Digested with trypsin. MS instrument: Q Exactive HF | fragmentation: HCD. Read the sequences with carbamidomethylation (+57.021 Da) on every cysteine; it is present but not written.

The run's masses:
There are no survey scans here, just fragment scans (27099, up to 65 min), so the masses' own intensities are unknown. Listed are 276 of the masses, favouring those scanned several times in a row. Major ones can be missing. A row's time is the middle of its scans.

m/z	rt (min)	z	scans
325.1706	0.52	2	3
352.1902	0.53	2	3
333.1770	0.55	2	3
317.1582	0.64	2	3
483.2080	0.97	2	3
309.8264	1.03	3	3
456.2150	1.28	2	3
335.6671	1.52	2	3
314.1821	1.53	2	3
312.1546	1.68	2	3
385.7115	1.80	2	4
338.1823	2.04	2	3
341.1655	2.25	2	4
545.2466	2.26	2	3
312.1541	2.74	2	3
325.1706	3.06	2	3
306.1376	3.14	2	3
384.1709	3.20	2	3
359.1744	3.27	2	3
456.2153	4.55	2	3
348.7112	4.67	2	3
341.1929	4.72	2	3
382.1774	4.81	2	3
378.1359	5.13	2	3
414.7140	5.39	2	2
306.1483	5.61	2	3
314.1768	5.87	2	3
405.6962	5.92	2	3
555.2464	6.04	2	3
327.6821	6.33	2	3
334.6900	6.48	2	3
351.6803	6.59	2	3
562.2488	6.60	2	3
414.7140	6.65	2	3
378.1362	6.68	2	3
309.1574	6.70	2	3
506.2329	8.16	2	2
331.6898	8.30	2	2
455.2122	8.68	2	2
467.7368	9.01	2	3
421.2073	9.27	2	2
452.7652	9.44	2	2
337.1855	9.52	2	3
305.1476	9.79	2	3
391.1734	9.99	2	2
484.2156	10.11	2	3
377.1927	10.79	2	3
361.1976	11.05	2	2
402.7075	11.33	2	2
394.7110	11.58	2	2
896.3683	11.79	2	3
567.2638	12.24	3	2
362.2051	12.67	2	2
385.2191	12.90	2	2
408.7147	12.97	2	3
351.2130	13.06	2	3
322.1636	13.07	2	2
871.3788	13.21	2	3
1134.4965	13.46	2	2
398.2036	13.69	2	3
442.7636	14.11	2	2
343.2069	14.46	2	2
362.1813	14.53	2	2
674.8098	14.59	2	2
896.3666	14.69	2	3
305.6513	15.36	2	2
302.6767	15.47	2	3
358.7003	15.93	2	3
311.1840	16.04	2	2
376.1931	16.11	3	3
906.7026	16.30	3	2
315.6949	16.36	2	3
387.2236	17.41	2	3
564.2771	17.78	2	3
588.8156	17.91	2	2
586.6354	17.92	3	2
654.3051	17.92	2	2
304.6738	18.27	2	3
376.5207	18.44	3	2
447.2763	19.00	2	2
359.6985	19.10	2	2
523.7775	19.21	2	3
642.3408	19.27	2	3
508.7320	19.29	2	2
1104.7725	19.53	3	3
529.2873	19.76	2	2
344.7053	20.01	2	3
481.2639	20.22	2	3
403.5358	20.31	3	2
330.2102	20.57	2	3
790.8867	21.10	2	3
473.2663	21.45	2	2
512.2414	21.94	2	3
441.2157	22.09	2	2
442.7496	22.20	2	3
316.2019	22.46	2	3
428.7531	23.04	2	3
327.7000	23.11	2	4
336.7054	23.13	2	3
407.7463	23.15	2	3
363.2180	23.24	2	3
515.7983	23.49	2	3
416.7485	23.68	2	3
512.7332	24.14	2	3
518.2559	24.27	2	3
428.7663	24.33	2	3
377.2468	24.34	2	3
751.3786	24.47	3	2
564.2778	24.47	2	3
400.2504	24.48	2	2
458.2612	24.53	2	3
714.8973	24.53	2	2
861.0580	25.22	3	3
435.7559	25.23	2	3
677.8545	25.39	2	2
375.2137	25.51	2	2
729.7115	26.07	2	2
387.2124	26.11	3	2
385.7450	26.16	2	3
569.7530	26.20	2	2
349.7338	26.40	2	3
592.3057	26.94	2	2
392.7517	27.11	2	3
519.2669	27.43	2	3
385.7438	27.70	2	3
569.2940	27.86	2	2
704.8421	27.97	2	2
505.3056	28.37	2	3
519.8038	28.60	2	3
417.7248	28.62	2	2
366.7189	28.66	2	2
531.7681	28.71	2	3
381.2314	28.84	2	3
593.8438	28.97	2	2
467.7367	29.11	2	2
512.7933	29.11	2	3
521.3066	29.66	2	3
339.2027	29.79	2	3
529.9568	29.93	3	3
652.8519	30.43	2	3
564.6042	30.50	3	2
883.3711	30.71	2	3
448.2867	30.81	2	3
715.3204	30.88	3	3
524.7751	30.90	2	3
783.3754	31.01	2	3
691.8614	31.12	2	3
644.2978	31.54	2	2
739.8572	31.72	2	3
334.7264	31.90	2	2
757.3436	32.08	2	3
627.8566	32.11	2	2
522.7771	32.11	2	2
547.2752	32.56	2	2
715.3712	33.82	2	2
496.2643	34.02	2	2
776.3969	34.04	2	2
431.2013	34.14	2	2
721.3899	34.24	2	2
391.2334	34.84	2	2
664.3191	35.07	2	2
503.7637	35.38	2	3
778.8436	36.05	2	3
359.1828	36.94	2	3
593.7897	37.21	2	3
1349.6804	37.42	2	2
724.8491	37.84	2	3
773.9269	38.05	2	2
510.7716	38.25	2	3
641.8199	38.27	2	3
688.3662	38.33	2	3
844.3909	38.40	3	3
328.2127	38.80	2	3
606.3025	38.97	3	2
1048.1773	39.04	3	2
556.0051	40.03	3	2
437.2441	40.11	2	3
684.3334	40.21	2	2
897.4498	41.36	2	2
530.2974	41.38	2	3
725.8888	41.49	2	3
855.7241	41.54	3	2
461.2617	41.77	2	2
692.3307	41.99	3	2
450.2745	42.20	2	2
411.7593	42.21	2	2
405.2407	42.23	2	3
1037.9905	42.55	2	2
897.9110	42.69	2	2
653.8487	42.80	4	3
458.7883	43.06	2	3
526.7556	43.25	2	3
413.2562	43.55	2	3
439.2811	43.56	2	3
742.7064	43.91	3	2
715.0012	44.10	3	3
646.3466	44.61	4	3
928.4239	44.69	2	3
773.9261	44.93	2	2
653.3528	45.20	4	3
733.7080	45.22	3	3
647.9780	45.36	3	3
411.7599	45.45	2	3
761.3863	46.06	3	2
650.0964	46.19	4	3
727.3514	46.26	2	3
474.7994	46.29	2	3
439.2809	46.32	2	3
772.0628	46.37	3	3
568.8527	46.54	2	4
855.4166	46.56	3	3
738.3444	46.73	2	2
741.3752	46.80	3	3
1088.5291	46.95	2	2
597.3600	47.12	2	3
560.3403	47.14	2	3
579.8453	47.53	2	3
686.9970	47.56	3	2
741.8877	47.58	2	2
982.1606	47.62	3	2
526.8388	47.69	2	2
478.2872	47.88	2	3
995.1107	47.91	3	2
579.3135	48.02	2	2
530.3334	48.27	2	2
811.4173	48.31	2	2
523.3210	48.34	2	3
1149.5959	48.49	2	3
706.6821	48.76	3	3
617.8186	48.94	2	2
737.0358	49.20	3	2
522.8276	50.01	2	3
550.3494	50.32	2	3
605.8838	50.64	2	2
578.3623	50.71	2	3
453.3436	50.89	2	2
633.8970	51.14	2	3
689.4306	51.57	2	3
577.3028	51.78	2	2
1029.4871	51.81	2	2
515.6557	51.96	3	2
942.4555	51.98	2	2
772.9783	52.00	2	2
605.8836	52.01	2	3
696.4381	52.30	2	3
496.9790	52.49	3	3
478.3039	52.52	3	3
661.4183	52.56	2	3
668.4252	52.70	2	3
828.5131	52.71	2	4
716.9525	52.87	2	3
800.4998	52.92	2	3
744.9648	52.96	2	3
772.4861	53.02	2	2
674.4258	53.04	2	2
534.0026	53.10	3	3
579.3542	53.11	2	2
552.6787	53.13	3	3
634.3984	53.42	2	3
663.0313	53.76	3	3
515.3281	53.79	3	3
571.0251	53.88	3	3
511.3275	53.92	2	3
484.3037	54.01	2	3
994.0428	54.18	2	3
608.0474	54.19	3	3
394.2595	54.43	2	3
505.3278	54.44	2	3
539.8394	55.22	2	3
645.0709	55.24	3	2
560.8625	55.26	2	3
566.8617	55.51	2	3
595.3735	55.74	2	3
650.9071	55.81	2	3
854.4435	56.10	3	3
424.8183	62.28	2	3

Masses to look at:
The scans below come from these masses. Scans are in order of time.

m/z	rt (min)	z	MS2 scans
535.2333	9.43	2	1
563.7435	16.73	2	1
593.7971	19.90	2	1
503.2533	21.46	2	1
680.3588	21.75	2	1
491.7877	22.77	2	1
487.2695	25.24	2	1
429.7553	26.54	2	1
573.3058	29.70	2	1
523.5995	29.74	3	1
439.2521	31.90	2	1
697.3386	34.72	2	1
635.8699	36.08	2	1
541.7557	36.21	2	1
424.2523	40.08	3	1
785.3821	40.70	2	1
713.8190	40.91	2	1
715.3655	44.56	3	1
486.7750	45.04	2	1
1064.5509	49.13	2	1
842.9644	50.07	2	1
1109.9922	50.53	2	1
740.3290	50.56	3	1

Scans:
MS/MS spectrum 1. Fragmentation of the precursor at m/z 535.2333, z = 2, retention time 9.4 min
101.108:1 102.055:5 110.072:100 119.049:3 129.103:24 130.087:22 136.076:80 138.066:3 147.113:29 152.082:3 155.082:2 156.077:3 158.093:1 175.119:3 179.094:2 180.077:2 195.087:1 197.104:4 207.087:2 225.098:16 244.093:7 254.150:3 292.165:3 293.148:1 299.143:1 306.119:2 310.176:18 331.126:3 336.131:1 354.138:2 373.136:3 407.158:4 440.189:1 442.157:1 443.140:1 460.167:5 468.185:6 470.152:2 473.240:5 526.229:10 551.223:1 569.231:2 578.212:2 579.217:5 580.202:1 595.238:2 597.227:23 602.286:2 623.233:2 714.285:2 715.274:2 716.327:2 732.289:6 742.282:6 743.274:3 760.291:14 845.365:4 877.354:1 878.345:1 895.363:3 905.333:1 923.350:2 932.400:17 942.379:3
Fragment ions: 101.108 immonium K, 102.055 immonium E, 110.072 immonium H, 129.103 y1-18, 130.087 y1-17, 136.076 immonium Y, 147.113 y1, 197.104 a2, 207.087 b2-18, 225.098 b2, 244.093 int EN, 292.165 y2-18, 293.148 y2-17, 310.176 y2, 331.126 int SEN, 336.131 b3-18, 354.138 b3, 373.136 int ENE, 407.158 int NEY, 440.189 a4, 460.167 int SENE, 468.185 b4, 473.240 y3, 526.229 precursor-18^2, 569.231 a5, 579.217 b5-18, 580.202 b5-17, 597.227 b5, 602.286 y4, 716.327 y5, 742.282 b6-18, 760.291 b6, 845.365 y6, 895.363 a7, 923.350 b7, 932.400 y7
Likeliest peptide: HSENEYYK [99%]

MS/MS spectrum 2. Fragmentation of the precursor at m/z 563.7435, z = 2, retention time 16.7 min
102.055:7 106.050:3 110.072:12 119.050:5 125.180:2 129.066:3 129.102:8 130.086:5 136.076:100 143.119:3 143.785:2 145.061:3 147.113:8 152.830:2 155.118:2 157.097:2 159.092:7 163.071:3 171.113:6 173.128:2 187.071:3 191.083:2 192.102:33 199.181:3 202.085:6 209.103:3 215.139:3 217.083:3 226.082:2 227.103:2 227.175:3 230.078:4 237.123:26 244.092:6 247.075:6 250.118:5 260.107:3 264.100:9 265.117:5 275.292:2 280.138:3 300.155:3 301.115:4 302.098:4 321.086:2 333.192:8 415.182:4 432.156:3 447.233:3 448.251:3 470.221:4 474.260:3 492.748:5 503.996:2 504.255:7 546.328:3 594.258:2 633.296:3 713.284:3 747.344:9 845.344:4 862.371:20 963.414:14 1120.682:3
Fragment ions: 102.055 immonium E, 129.102 y1-18, 130.086 y1-17, 136.076 immonium Y, 147.113 y1, 159.092 immonium W, 187.071 int EG, 217.083 int TD, 226.082 int NE-18, 230.078 int DN, 237.123 a2, 244.092 int NE, 265.117 b2, 301.115 int NEG, 333.192 y2, 447.233 y3, 504.255 y4, 633.296 y5, 747.344 y6, 845.344 y7-17, 862.371 y7, 963.414 y8
Likeliest peptide: YTDNEGNWK [99%]

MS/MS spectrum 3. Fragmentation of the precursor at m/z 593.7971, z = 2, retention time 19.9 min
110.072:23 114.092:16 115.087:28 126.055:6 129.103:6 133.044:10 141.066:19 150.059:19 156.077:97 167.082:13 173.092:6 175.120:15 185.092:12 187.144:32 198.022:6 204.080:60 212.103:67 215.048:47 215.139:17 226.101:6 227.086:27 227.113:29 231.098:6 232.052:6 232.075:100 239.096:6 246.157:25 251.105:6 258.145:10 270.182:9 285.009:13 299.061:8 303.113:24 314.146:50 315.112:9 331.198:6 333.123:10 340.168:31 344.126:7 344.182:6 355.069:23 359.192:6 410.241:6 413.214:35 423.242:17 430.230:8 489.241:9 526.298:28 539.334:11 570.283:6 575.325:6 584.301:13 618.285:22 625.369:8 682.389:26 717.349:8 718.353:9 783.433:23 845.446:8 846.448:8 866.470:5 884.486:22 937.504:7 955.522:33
Fragment ions: 110.072 immonium H, 133.044 immonium C(cam), 156.077 y1, 173.092 int AT, 204.080 a2, 227.113 y2, 232.075 b2, 258.145 int TGV, 270.182 int GVI, 303.113 b3, 314.146 y3, 315.112 int CAT-18, 333.123 int CAT, 359.192 int TTGV, 413.214 y4, 526.298 y5, 625.369 y6, 682.389 y7, 783.433 y8, 866.470 y9-18, 884.486 y9, 937.504 y10-18, 955.522 y10
Likeliest peptide: ACATTGVIVSAH [99%]

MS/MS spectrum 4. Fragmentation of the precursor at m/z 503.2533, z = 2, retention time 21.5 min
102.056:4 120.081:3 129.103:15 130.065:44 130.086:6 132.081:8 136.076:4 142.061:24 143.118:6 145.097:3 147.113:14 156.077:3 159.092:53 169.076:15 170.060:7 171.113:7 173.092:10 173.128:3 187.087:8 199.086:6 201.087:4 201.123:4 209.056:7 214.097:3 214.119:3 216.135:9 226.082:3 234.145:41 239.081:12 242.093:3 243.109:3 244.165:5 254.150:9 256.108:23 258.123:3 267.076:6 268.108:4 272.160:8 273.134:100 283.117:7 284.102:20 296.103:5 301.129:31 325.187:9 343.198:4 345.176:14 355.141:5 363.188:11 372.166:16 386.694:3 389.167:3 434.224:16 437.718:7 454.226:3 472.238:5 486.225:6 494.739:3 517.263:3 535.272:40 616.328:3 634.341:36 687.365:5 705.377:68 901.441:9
Fragment ions: 102.056 immonium E, 129.103 y1-18, 130.086 y1-17, 143.118 int AV-28, 145.097 int TA-28, 147.113 y1, 159.092 immonium W, 171.113 int AV, 173.092 int TA, 173.128 int VT-28, 201.087 int AE, 201.123 int VT, 216.135 y2-18, 234.145 y2, 254.150 int AVT-18, 258.123 int WA, 272.160 int AVT, 273.134 a2, 283.117 b2-18, 284.102 b2-17, 301.129 b2, 343.198 int AVTA, 345.176 y3-18, 355.141 b3-17, 363.188 y3, 372.166 b3, 389.167 int TAES, 434.224 y4, 437.718 y8-17^2, 494.739 precursor-17^2, 517.263 y5-18, 535.272 y5, 616.328 y6-18, 634.341 y6, 687.365 y7-18, 705.377 y7
Likeliest peptide: NWAVTAESK [99%]

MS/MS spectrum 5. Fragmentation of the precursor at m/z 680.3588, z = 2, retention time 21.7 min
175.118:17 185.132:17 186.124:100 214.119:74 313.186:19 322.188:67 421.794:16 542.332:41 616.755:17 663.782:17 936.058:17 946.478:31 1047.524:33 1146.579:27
Fragment ions: 186.124 a2, 214.119 b2, 313.186 b3, 322.188 y7^2, 542.332 y6, 946.478 y10, 1047.524 y11, 1146.579 y12
Likeliest peptide: NVVTSSETPGLGAK [90%]

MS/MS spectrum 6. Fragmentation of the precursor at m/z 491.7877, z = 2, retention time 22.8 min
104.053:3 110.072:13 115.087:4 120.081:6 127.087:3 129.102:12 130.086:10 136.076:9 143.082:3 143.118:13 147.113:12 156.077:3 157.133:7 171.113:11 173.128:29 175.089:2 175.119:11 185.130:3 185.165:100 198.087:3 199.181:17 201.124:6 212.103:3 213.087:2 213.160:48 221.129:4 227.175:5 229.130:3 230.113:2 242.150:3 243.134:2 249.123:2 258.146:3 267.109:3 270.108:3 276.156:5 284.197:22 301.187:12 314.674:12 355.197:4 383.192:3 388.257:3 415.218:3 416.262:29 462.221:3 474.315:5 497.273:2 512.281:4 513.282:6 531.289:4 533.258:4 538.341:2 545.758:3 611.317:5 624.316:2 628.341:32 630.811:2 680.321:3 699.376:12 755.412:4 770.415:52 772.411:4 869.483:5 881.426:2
Fragment ions: 115.087 int AA-28, 143.082 int AA, 143.118 int VA-28, 157.133 int IA-28, 171.113 int VA, 175.119 y1, 185.130 int IA, 185.165 a2, 213.087 int PD, 213.160 b2, 229.130 y2-17, 242.150 int VAA, 270.108 int PDG, 284.197 b3, 314.674 y6^2, 383.192 int PDGI, 416.262 y4, 513.282 y5-18, 531.289 y5, 611.317 y6-17, 628.341 y6, 699.376 y7, 770.415 y8, 869.483 y9
Likeliest peptide: LVAAPDGIAR [99%]

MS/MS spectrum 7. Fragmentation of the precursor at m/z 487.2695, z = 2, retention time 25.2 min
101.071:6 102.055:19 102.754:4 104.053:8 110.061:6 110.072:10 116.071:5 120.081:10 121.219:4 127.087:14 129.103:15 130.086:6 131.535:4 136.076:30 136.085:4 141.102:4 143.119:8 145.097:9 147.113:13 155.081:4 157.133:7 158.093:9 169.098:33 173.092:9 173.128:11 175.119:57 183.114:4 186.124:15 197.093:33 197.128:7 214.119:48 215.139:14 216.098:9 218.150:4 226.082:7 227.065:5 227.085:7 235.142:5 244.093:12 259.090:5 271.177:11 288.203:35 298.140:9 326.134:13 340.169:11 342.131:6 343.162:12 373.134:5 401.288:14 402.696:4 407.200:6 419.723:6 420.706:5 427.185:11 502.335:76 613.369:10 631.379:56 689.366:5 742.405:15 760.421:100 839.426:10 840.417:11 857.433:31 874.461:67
Fragment ions: 102.055 immonium E, 158.093 y1-17, 175.119 y1, 186.124 a2, 197.093 b2-17, 197.128 int TL-18, 214.119 b2, 215.139 int TL, 216.098 int NE-28, 226.082 int NE-18, 244.093 int NE, 271.177 y2-17, 288.203 y2, 326.134 b3-17, 343.162 b3, 373.134 int NEE, 401.288 y3, 502.335 y4, 613.369 y5-18, 631.379 y5, 742.405 y6-18, 760.421 y6, 857.433 y7-17, 874.461 y7
Likeliest peptide: VNEETLLR [99%]

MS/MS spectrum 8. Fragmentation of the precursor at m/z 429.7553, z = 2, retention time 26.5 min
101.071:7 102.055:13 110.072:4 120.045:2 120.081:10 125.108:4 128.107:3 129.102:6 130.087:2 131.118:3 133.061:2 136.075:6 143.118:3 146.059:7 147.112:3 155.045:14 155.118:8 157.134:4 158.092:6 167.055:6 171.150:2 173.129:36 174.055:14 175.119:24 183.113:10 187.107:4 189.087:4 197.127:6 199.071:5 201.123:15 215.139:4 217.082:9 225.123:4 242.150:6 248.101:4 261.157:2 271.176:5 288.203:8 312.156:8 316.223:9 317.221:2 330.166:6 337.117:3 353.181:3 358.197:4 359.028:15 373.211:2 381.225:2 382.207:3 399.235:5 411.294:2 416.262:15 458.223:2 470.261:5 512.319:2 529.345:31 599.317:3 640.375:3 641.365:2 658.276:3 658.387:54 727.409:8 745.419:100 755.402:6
Fragment ions: 101.071 immonium Q, 102.055 immonium E, 158.092 y1-17, 173.129 a2, 175.119 y1, 183.113 b2-18, 189.087 int SE-28, 199.071 int SE-18, 201.123 b2, 217.082 int SE, 242.150 int LQ, 271.176 y2-17, 288.203 y2, 312.156 b3-18, 330.166 b3, 373.211 y6^2, 399.235 y3-17, 416.262 y3, 458.223 int SELQ, 512.319 y4-17, 529.345 y4, 640.375 y5-18, 641.365 y5-17, 658.387 y5, 727.409 y6-18, 745.419 y6
Likeliest peptide: LSELQLR [99%]

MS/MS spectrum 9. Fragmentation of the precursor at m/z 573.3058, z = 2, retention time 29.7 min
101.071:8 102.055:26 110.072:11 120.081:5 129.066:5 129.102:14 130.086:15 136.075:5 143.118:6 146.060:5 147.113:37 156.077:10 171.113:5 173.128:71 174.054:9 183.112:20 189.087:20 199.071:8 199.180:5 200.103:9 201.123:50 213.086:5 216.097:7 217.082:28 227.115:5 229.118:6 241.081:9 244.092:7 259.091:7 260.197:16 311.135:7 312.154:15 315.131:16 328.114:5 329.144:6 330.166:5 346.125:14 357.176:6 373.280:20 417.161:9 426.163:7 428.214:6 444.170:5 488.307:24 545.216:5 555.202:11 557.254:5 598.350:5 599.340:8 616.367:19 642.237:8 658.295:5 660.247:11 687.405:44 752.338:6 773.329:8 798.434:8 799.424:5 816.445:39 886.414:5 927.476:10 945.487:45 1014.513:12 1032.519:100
Fragment ions: 101.071 immonium Q, 102.055 immonium E, 129.102 y1-18, 130.086 y1-17, 147.113 y1, 173.128 a2, 183.112 b2-18, 189.087 int SE-28, 199.071 int SE-18, 200.103 int AQ, 201.123 b2, 216.097 int QD-28, 217.082 int SE, 229.118 int DL, 241.081 int EE-18, 244.092 int QD, 259.091 int EE, 260.197 y2, 311.135 int EAQ-18, 312.154 b3-18, 315.131 int AQD, 328.114 int SEE-18, 329.144 int EAQ, 330.166 b3, 346.125 int SEE, 357.176 int QDL, 373.280 y3, 417.161 int SEEA, 428.214 int AQDL, 444.170 int EAQD, 488.307 y4, 598.350 y5-18, 599.340 y5-17, 616.367 y5, 687.405 y6, 773.329 b7, 798.434 y7-18, 799.424 y7-17, 816.445 y7, 886.414 b8, 927.476 y8-18, 945.487 y8, 1014.513 y9-18, 1032.519 y9
Likeliest peptide: ISEEAQDLLK [99%]

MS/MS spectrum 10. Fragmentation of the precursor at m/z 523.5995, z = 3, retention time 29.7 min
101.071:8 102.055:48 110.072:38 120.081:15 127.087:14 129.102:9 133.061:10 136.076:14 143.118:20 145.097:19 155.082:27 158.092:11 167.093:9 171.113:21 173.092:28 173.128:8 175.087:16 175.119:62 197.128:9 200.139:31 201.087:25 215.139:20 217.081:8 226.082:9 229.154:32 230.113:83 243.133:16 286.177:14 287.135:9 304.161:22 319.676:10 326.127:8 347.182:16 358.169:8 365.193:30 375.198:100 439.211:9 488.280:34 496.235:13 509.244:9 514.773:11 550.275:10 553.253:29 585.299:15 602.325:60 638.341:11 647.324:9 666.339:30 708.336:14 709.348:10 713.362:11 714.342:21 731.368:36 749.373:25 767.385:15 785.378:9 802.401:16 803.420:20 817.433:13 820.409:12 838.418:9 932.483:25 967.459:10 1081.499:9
Fragment ions: 102.055 immonium E, 110.072 immonium H, 143.118 int GI-28, 145.097 int TA-28, 155.082 int TA-18, 158.092 y1-17, 171.113 int GI, 173.092 int TA, 175.119 y1, 197.128 int IT-18, 200.139 a2, 201.087 int AE, 215.139 int IT, 286.177 int ITA, 287.135 y2-17, 304.161 y2, 326.127 int HMG, 347.182 b3-18, 358.169 y3-17, 365.193 b3, 375.198 y3, 439.211 int IHMG, 488.280 y4, 496.235 b4, 553.253 b5, 585.299 y5-17, 602.325 y5, 638.341 a6, 666.339 b6, 713.362 y6-18, 714.342 y6-17, 731.368 y6, 749.373 b7-18, 767.385 b7, 785.378 y7-17, 802.401 y7, 820.409 b8-18, 838.418 b8, 967.459 b9, 1081.499 b10
Likeliest peptide: NIHMGITAENIAER [99%]

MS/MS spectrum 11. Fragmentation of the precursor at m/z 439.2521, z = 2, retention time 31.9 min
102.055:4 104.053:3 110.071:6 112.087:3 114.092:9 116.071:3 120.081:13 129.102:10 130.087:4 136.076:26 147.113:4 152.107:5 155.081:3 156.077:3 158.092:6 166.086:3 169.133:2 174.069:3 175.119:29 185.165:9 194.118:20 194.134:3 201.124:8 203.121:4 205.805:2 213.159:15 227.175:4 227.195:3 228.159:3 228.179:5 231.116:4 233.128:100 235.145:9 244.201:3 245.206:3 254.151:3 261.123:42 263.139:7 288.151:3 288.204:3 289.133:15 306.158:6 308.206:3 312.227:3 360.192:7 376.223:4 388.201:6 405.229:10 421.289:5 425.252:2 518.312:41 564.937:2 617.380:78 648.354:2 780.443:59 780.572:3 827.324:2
Fragment ions: 104.053 immonium M, 112.087 immonium R-17, 136.076 immonium Y, 158.092 y1-17, 175.119 y1, 185.165 int VI-28, 203.121 int VM-28, 213.159 int VI, 231.116 int VM, 233.128 a2, 235.145 int YV-28, 261.123 b2, 263.139 int YV, 288.151 y2-18, 289.133 y2-17, 306.158 y2, 312.227 int VIV, 360.192 b3, 376.223 int YVI, 388.201 y3-17, 405.229 y3, 518.312 y4, 617.380 y5, 780.443 y6
Likeliest peptide: PYVIVMR [99%]

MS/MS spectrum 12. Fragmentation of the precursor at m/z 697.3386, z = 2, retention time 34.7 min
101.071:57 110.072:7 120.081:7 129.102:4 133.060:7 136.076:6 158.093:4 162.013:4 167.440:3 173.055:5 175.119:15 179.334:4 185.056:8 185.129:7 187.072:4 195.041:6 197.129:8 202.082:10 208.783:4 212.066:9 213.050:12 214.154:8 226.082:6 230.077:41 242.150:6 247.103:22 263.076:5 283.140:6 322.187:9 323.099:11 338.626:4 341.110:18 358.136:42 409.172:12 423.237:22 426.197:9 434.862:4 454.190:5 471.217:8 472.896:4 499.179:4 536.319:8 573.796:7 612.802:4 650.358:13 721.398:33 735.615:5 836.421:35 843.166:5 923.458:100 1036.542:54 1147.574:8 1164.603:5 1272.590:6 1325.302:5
Fragment ions: 101.071 immonium Q, 120.081 immonium F, 158.093 y1-17, 175.119 y1, 187.072 int DA, 202.082 a2, 212.066 b2-18, 213.050 b2-17, 214.154 int QL-28, 230.077 b2, 242.150 int QL, 322.187 y2, 341.110 b3-17, 358.136 b3, 423.237 y3, 454.190 b4-17, 471.217 b4, 536.319 y4, 573.796 y10-18^2, 650.358 y5, 721.398 y6, 836.421 y7, 923.458 y8, 1036.542 y9, 1147.574 y10-17, 1164.603 y10
Likeliest peptide: DNQLSDANITFR [99%]

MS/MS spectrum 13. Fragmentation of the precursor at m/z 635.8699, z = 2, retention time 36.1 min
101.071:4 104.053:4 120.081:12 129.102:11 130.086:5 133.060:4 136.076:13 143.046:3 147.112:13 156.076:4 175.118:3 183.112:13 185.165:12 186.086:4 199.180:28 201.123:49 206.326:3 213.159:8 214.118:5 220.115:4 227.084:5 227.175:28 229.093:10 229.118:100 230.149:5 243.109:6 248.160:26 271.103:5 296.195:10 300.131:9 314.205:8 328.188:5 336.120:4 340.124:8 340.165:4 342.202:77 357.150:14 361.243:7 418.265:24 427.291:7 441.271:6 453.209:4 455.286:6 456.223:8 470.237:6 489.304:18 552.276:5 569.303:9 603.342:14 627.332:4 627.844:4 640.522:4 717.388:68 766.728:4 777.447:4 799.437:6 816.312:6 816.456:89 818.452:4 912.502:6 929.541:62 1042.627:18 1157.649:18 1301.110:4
Fragment ions: 129.102 y1-18, 130.086 y1-17, 147.112 y1, 185.165 int LV-28, 186.086 int NA, 199.180 int IL-28, 201.123 a2, 213.159 int LV, 214.118 int VN, 227.175 int IL, 229.093 int NN, 229.118 b2, 230.149 y2-18, 243.109 int NAG, 248.160 y2, 300.131 int NNA, 314.205 a3, 342.202 b3, 357.150 int NNAG, 361.243 y3, 418.265 y4, 427.291 a4, 441.271 int DILV, 455.286 b4, 489.304 y5, 603.342 y6, 717.388 y7, 799.437 y8-17, 816.456 y8, 929.541 y9, 1042.627 y10, 1157.649 y11
Likeliest peptide: IDILVNNAGITK [99%]

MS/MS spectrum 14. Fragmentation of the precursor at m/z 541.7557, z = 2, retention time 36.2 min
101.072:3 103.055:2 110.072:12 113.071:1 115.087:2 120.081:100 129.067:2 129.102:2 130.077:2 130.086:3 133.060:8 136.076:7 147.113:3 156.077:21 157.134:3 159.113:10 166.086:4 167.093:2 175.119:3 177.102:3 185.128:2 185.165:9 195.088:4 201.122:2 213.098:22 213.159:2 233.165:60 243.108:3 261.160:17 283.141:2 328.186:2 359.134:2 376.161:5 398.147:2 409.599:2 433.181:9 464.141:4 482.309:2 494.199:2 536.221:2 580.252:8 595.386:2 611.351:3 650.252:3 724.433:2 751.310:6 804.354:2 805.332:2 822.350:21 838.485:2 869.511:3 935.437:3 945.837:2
Fragment ions: 101.072 int AG-28, 110.072 immonium H, 120.081 immonium F, 129.067 int AG, 136.076 immonium Y, 156.077 y1, 157.134 int LA-28, 185.128 int LA, 195.088 y2-18, 213.098 y2, 233.165 a2, 243.108 int AGN, 261.160 b2, 376.161 y3, 433.181 y4, 580.252 y5, 751.310 y7, 805.332 y8-17, 822.350 y8, 935.437 y9
Likeliest peptide: FLAGNFGYGH [99%]

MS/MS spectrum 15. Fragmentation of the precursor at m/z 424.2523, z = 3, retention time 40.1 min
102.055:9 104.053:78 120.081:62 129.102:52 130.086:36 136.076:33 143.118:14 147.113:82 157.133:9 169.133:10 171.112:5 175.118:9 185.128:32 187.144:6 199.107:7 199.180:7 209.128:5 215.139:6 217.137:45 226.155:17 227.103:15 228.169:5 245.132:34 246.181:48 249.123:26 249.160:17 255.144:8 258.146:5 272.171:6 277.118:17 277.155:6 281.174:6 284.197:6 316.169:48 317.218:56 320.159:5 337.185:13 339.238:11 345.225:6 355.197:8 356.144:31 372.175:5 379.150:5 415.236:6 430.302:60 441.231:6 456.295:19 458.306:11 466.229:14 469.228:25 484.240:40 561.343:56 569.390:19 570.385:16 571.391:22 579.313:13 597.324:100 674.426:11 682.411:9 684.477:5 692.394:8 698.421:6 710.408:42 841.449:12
Fragment ions: 102.055 immonium E, 104.053 immonium M, 129.102 y1-18, 130.086 y1-17, 143.118 int AV-28, 147.113 y1, 157.133 int LA-28, 171.112 int AV, 185.128 int LA, 199.107 int PE-28, 209.128 b2-17, 217.137 int LM-28, 226.155 b2, 227.103 int PE, 228.169 y2-18, 245.132 int LM, 246.181 y2, 281.174 y5^2, 284.197 int LAV, 316.169 int MLA, 317.218 y3, 337.185 b3-18, 355.197 b3, 356.144 int PEE, 372.175 int EEL, 415.236 int MLAV, 430.302 y4, 466.229 b4-18, 469.228 int PEEL, 484.240 b4, 561.343 y5, 579.313 b5-18, 597.324 b5, 674.426 y6, 682.411 a6, 692.394 b6-18, 710.408 b6, 841.449 b7
Likeliest peptide: KPEELLMLAVK [99%]

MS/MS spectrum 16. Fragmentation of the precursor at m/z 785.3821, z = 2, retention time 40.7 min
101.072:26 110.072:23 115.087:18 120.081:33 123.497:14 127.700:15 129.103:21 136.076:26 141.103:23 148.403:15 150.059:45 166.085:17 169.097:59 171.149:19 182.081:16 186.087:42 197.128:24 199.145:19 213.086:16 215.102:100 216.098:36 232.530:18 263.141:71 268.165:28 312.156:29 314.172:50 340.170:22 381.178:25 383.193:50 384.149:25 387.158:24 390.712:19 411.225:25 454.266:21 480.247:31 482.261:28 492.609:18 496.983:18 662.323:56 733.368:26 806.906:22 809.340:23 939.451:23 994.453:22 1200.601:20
Fragment ions: 101.072 immonium Q, 150.059 y1, 215.102 b2, 263.141 y2, 268.165 int VPA, 312.156 int DVP, 314.172 b3, 381.178 int PAPD, 383.193 int DVPA, 411.225 b4, 454.266 a5, 480.247 int PAPDV, 482.261 b5
Likeliest peptide: VDVPAPDVNTNGQIM [90%]

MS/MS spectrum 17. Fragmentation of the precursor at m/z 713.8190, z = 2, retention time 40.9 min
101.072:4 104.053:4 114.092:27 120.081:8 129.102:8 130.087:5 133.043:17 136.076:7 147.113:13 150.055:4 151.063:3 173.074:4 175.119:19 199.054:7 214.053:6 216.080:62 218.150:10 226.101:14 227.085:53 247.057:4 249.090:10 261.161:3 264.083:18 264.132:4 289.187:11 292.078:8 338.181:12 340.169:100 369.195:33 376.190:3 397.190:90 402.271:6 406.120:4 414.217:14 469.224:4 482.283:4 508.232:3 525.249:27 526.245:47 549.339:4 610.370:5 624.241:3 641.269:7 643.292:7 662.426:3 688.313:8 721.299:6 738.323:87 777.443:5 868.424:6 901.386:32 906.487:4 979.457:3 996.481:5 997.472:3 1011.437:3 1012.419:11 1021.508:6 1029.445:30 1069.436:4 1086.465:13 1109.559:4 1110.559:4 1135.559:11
Fragment ions: 104.053 immonium M, 120.081 immonium F, 129.102 y1-18, 130.087 y1-17, 133.043 a1, 147.113 y1, 218.150 y2, 264.083 a2, 289.187 y3, 292.078 b2, 402.271 y4, 406.120 b3, 549.339 y5, 662.426 y6, 777.443 y7, 906.487 y8, 1021.508 y9, 1135.559 y10
Likeliest peptide: CMNDEDLFLAAK [90%]

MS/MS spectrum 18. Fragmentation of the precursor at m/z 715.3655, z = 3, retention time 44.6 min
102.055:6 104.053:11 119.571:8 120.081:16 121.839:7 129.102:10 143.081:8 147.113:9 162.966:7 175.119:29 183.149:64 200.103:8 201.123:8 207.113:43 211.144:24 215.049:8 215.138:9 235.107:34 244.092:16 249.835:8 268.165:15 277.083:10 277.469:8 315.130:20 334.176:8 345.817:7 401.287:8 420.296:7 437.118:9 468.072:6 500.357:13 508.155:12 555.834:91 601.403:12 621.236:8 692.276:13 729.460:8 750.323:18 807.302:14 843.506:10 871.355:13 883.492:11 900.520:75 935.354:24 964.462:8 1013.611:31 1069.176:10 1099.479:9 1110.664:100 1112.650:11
Fragment ions: 102.055 immonium E, 104.053 immonium M, 175.119 y1, 183.149 int PL-28, 201.123 int TV, 211.144 int PL, 244.092 int DAG, 268.165 int PLG, 277.083 int EM(+15.99), 315.130 int ADAG, 401.287 y3, 437.118 int CEM(+15.99), 500.357 y4, 508.155 b4, 555.834 y10^2, 601.403 y5, 621.236 b5, 692.276 b6, 729.460 y6, 807.302 b7, 843.506 y7, 883.492 y8-17, 900.520 y8, 935.354 b9, 1013.611 y9, 1110.664 y10
Likeliest peptide: ACEM(+15.99)LADAGVPLGNQTVLLR [99%]

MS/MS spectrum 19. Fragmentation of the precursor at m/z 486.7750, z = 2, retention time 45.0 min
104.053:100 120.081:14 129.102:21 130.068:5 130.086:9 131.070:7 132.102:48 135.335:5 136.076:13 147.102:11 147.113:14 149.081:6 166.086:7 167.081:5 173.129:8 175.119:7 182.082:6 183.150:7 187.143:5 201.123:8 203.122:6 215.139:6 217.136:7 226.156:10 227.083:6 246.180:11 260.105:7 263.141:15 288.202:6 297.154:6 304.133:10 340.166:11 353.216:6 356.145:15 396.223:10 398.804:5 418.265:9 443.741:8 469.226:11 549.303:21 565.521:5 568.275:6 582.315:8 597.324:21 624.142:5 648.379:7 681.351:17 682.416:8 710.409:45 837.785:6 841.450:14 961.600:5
Relative to scan 15, this peptide measures about 298.20 Da lighter. Recurring here: scan 15's b2, b5, b6 and b7. Shifted by that mass: that scan's y4 to 132.102 (y1 here), y5 to 263.141 (y2 here).
Fragment ions: 104.053 immonium M, 132.102 y1, 226.156 b2, 263.141 y2, 356.145 int PEE, 582.315 int PEELL, 597.324 b5, 682.416 a6, 710.409 b6, 841.450 b7
Likeliest peptide: KPEELLML [95%]

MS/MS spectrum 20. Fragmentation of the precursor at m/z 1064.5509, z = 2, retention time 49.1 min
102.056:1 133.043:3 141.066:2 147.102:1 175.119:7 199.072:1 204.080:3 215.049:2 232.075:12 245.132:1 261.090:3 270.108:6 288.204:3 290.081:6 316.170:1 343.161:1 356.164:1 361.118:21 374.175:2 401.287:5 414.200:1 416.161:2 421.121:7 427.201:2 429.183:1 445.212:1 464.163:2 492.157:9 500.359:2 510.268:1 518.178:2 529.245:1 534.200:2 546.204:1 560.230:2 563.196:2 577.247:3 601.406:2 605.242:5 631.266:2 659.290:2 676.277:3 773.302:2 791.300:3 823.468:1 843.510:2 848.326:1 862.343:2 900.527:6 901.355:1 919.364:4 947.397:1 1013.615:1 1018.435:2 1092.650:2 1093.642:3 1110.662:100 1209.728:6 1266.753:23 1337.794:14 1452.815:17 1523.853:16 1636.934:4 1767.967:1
Against scan 18, the neutral mass is about 15.99 Da lighter. Shared peaks include that scan's y1, y3, y4, y5, y7, y8, y9 and y10. Shifted by that mass: scan 18's b4 to 492.157, b5 to 605.242, b6 to 676.277, b7 to 791.300, b9 to 919.364.
Fragment ions: 102.056 immonium E, 133.043 immonium C(cam), 175.119 y1, 204.080 a2, 232.075 b2, 245.132 int ML, 261.090 int EM, 288.204 y2, 290.081 int CE, 316.170 int MLA, 343.161 int DAGV, 356.164 int EML-18, 361.118 b3, 374.175 int EML, 401.287 y3, 421.121 int CEM, 445.212 int EMLA, 464.163 a4, 492.157 b4, 500.359 y4, 510.268 int PLGNQ, 577.247 a5, 601.406 y5, 605.242 b5, 676.277 b6, 773.302 b7-18, 791.300 b7, 843.510 y7, 862.343 b8, 900.527 y8, 901.355 b9-18, 919.364 b9, 1013.615 y9, 1018.435 b10, 1092.650 y10-18, 1093.642 y10-17, 1110.662 y10, 1209.728 y11, 1266.753 y12, 1337.794 y13, 1452.815 y14, 1523.853 y15, 1636.934 y16, 1767.967 y17
Likeliest peptide: ACEMLADAGVPLGNQTVLLR [99%]

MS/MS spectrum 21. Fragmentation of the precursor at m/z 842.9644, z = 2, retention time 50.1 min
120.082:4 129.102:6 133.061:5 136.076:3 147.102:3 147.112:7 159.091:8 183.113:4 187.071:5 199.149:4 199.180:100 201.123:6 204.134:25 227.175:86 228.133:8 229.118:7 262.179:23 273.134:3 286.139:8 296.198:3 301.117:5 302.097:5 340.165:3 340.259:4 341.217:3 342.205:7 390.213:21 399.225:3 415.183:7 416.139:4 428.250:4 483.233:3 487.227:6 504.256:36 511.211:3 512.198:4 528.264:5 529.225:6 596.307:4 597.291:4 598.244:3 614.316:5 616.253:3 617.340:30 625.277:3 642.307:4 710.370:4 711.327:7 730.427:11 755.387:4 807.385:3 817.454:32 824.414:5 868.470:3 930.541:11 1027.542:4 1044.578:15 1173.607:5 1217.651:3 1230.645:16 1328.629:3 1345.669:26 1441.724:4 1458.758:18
Fragment ions: 129.102 y1-18, 147.112 y1, 159.091 immonium W, 183.113 int LS-18, 187.071 int GE, 199.180 a2, 201.123 int LS, 204.134 y2, 227.175 b2, 228.133 int NL, 229.118 int LD, 286.139 int LDG, 302.097 int DGE, 340.259 b3, 341.217 int IIN, 390.213 y3, 399.225 int LLDG, 415.183 int LDGE, 416.139 int DGEN, 428.250 int NLSI, 487.227 y4-17, 504.256 y4, 617.340 y5, 730.427 y6, 755.387 b7, 817.454 y7, 868.470 b8, 930.541 y8, 1044.578 y9, 1230.645 y11, 1345.669 y12, 1441.724 y13-17, 1458.758 y13
Likeliest peptide: ILLDGENLSIINWGK [99%]

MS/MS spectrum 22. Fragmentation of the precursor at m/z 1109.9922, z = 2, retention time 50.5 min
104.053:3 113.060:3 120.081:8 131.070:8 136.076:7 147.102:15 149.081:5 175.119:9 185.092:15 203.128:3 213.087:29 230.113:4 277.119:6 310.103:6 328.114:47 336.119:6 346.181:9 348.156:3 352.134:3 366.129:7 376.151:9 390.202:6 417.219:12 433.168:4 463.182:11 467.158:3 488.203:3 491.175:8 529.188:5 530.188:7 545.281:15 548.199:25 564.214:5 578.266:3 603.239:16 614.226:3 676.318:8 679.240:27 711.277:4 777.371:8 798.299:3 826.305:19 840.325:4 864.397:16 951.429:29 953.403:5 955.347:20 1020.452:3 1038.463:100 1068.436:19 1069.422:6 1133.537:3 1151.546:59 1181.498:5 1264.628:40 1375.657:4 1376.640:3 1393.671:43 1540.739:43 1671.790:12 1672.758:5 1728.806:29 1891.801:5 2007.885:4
Fragment ions: 104.053 immonium M, 120.081 immonium F, 136.076 immonium Y, 175.119 y1, 185.092 a2, 213.087 b2, 277.119 int FE, 310.103 b3-18, 328.114 b3, 336.119 int DYG, 346.181 y3, 352.134 int YGM, 376.151 int PDY, 390.202 int FEL, 417.219 y4, 433.168 int PDYG, 463.182 a4, 467.158 int DYGM, 491.175 b4, 530.188 b5-18, 545.281 y6, 548.199 b5, 564.214 int PDYGM, 676.318 y7, 679.240 b6, 711.277 int PDYGMF, 777.371 y8, 826.305 b7, 864.397 y9, 951.429 y10, 955.347 b8, 1020.452 y11-18, 1038.463 y11, 1068.436 b9, 1133.537 y12-18, 1151.546 y12, 1264.628 y13, 1375.657 y14-18, 1376.640 y14-17, 1393.671 y14, 1540.739 y15, 1671.790 y16, 1728.806 y17
Likeliest peptide: DPDYGMFELISSSTMGAAGNR [99%]

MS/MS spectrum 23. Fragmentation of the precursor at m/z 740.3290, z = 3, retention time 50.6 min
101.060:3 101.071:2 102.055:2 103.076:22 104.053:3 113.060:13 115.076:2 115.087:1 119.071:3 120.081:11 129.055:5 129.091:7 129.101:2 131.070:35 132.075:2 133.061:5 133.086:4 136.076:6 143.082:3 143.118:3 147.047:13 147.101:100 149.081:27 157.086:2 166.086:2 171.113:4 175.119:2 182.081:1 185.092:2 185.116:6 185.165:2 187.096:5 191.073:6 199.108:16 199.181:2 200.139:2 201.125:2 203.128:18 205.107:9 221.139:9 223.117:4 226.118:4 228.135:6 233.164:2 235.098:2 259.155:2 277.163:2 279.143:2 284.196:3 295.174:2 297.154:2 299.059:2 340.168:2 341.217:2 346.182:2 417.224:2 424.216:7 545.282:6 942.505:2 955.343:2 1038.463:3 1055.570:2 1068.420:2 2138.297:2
The same neutral mass as scan 22, in a different charge state and at about the same time. Recurring here: scan 22's b8, b9, y1, y3, y4, y6 and y11.
Fragment ions: 102.055 immonium E, 104.053 immonium M, 120.081 immonium F, 136.076 immonium Y, 175.119 y1, 185.092 a2, 346.182 y3, 417.224 y4, 545.282 y6, 955.343 b8, 1038.463 y11, 1068.420 b9
Likeliest peptide: DPDYGMFELISSSTMGAAGNR [90%]

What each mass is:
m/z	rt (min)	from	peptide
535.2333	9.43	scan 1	HSENEYYK
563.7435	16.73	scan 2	YTDNEGNWK
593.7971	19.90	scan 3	ACATTGVIVSAH
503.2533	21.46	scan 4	NWAVTAESK
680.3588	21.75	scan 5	NVVTSSETPGLGAK
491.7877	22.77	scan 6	LVAAPDGIAR
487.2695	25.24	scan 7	VNEETLLR
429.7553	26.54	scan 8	LSELQLR
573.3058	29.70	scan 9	ISEEAQDLLK
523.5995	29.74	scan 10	NIHMGITAENIAER
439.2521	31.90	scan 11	PYVIVMR
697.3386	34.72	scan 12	DNQLSDANITFR
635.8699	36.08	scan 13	IDILVNNAGITK
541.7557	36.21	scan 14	FLAGNFGYGH
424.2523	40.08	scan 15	KPEELLMLAVK
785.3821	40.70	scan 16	VDVPAPDVNTNGQIM
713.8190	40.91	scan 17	CMNDEDLFLAAK
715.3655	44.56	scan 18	ACEM(+15.99)LADAGVPLGNQTVLLR
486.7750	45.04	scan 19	KPEELLML
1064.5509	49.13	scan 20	ACEMLADAGVPLGNQTVLLR
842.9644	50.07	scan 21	ILLDGENLSIINWGK
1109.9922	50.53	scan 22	DPDYGMFELISSSTMGAAGNR
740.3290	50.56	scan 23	DPDYGMFELISSSTMGAAGNR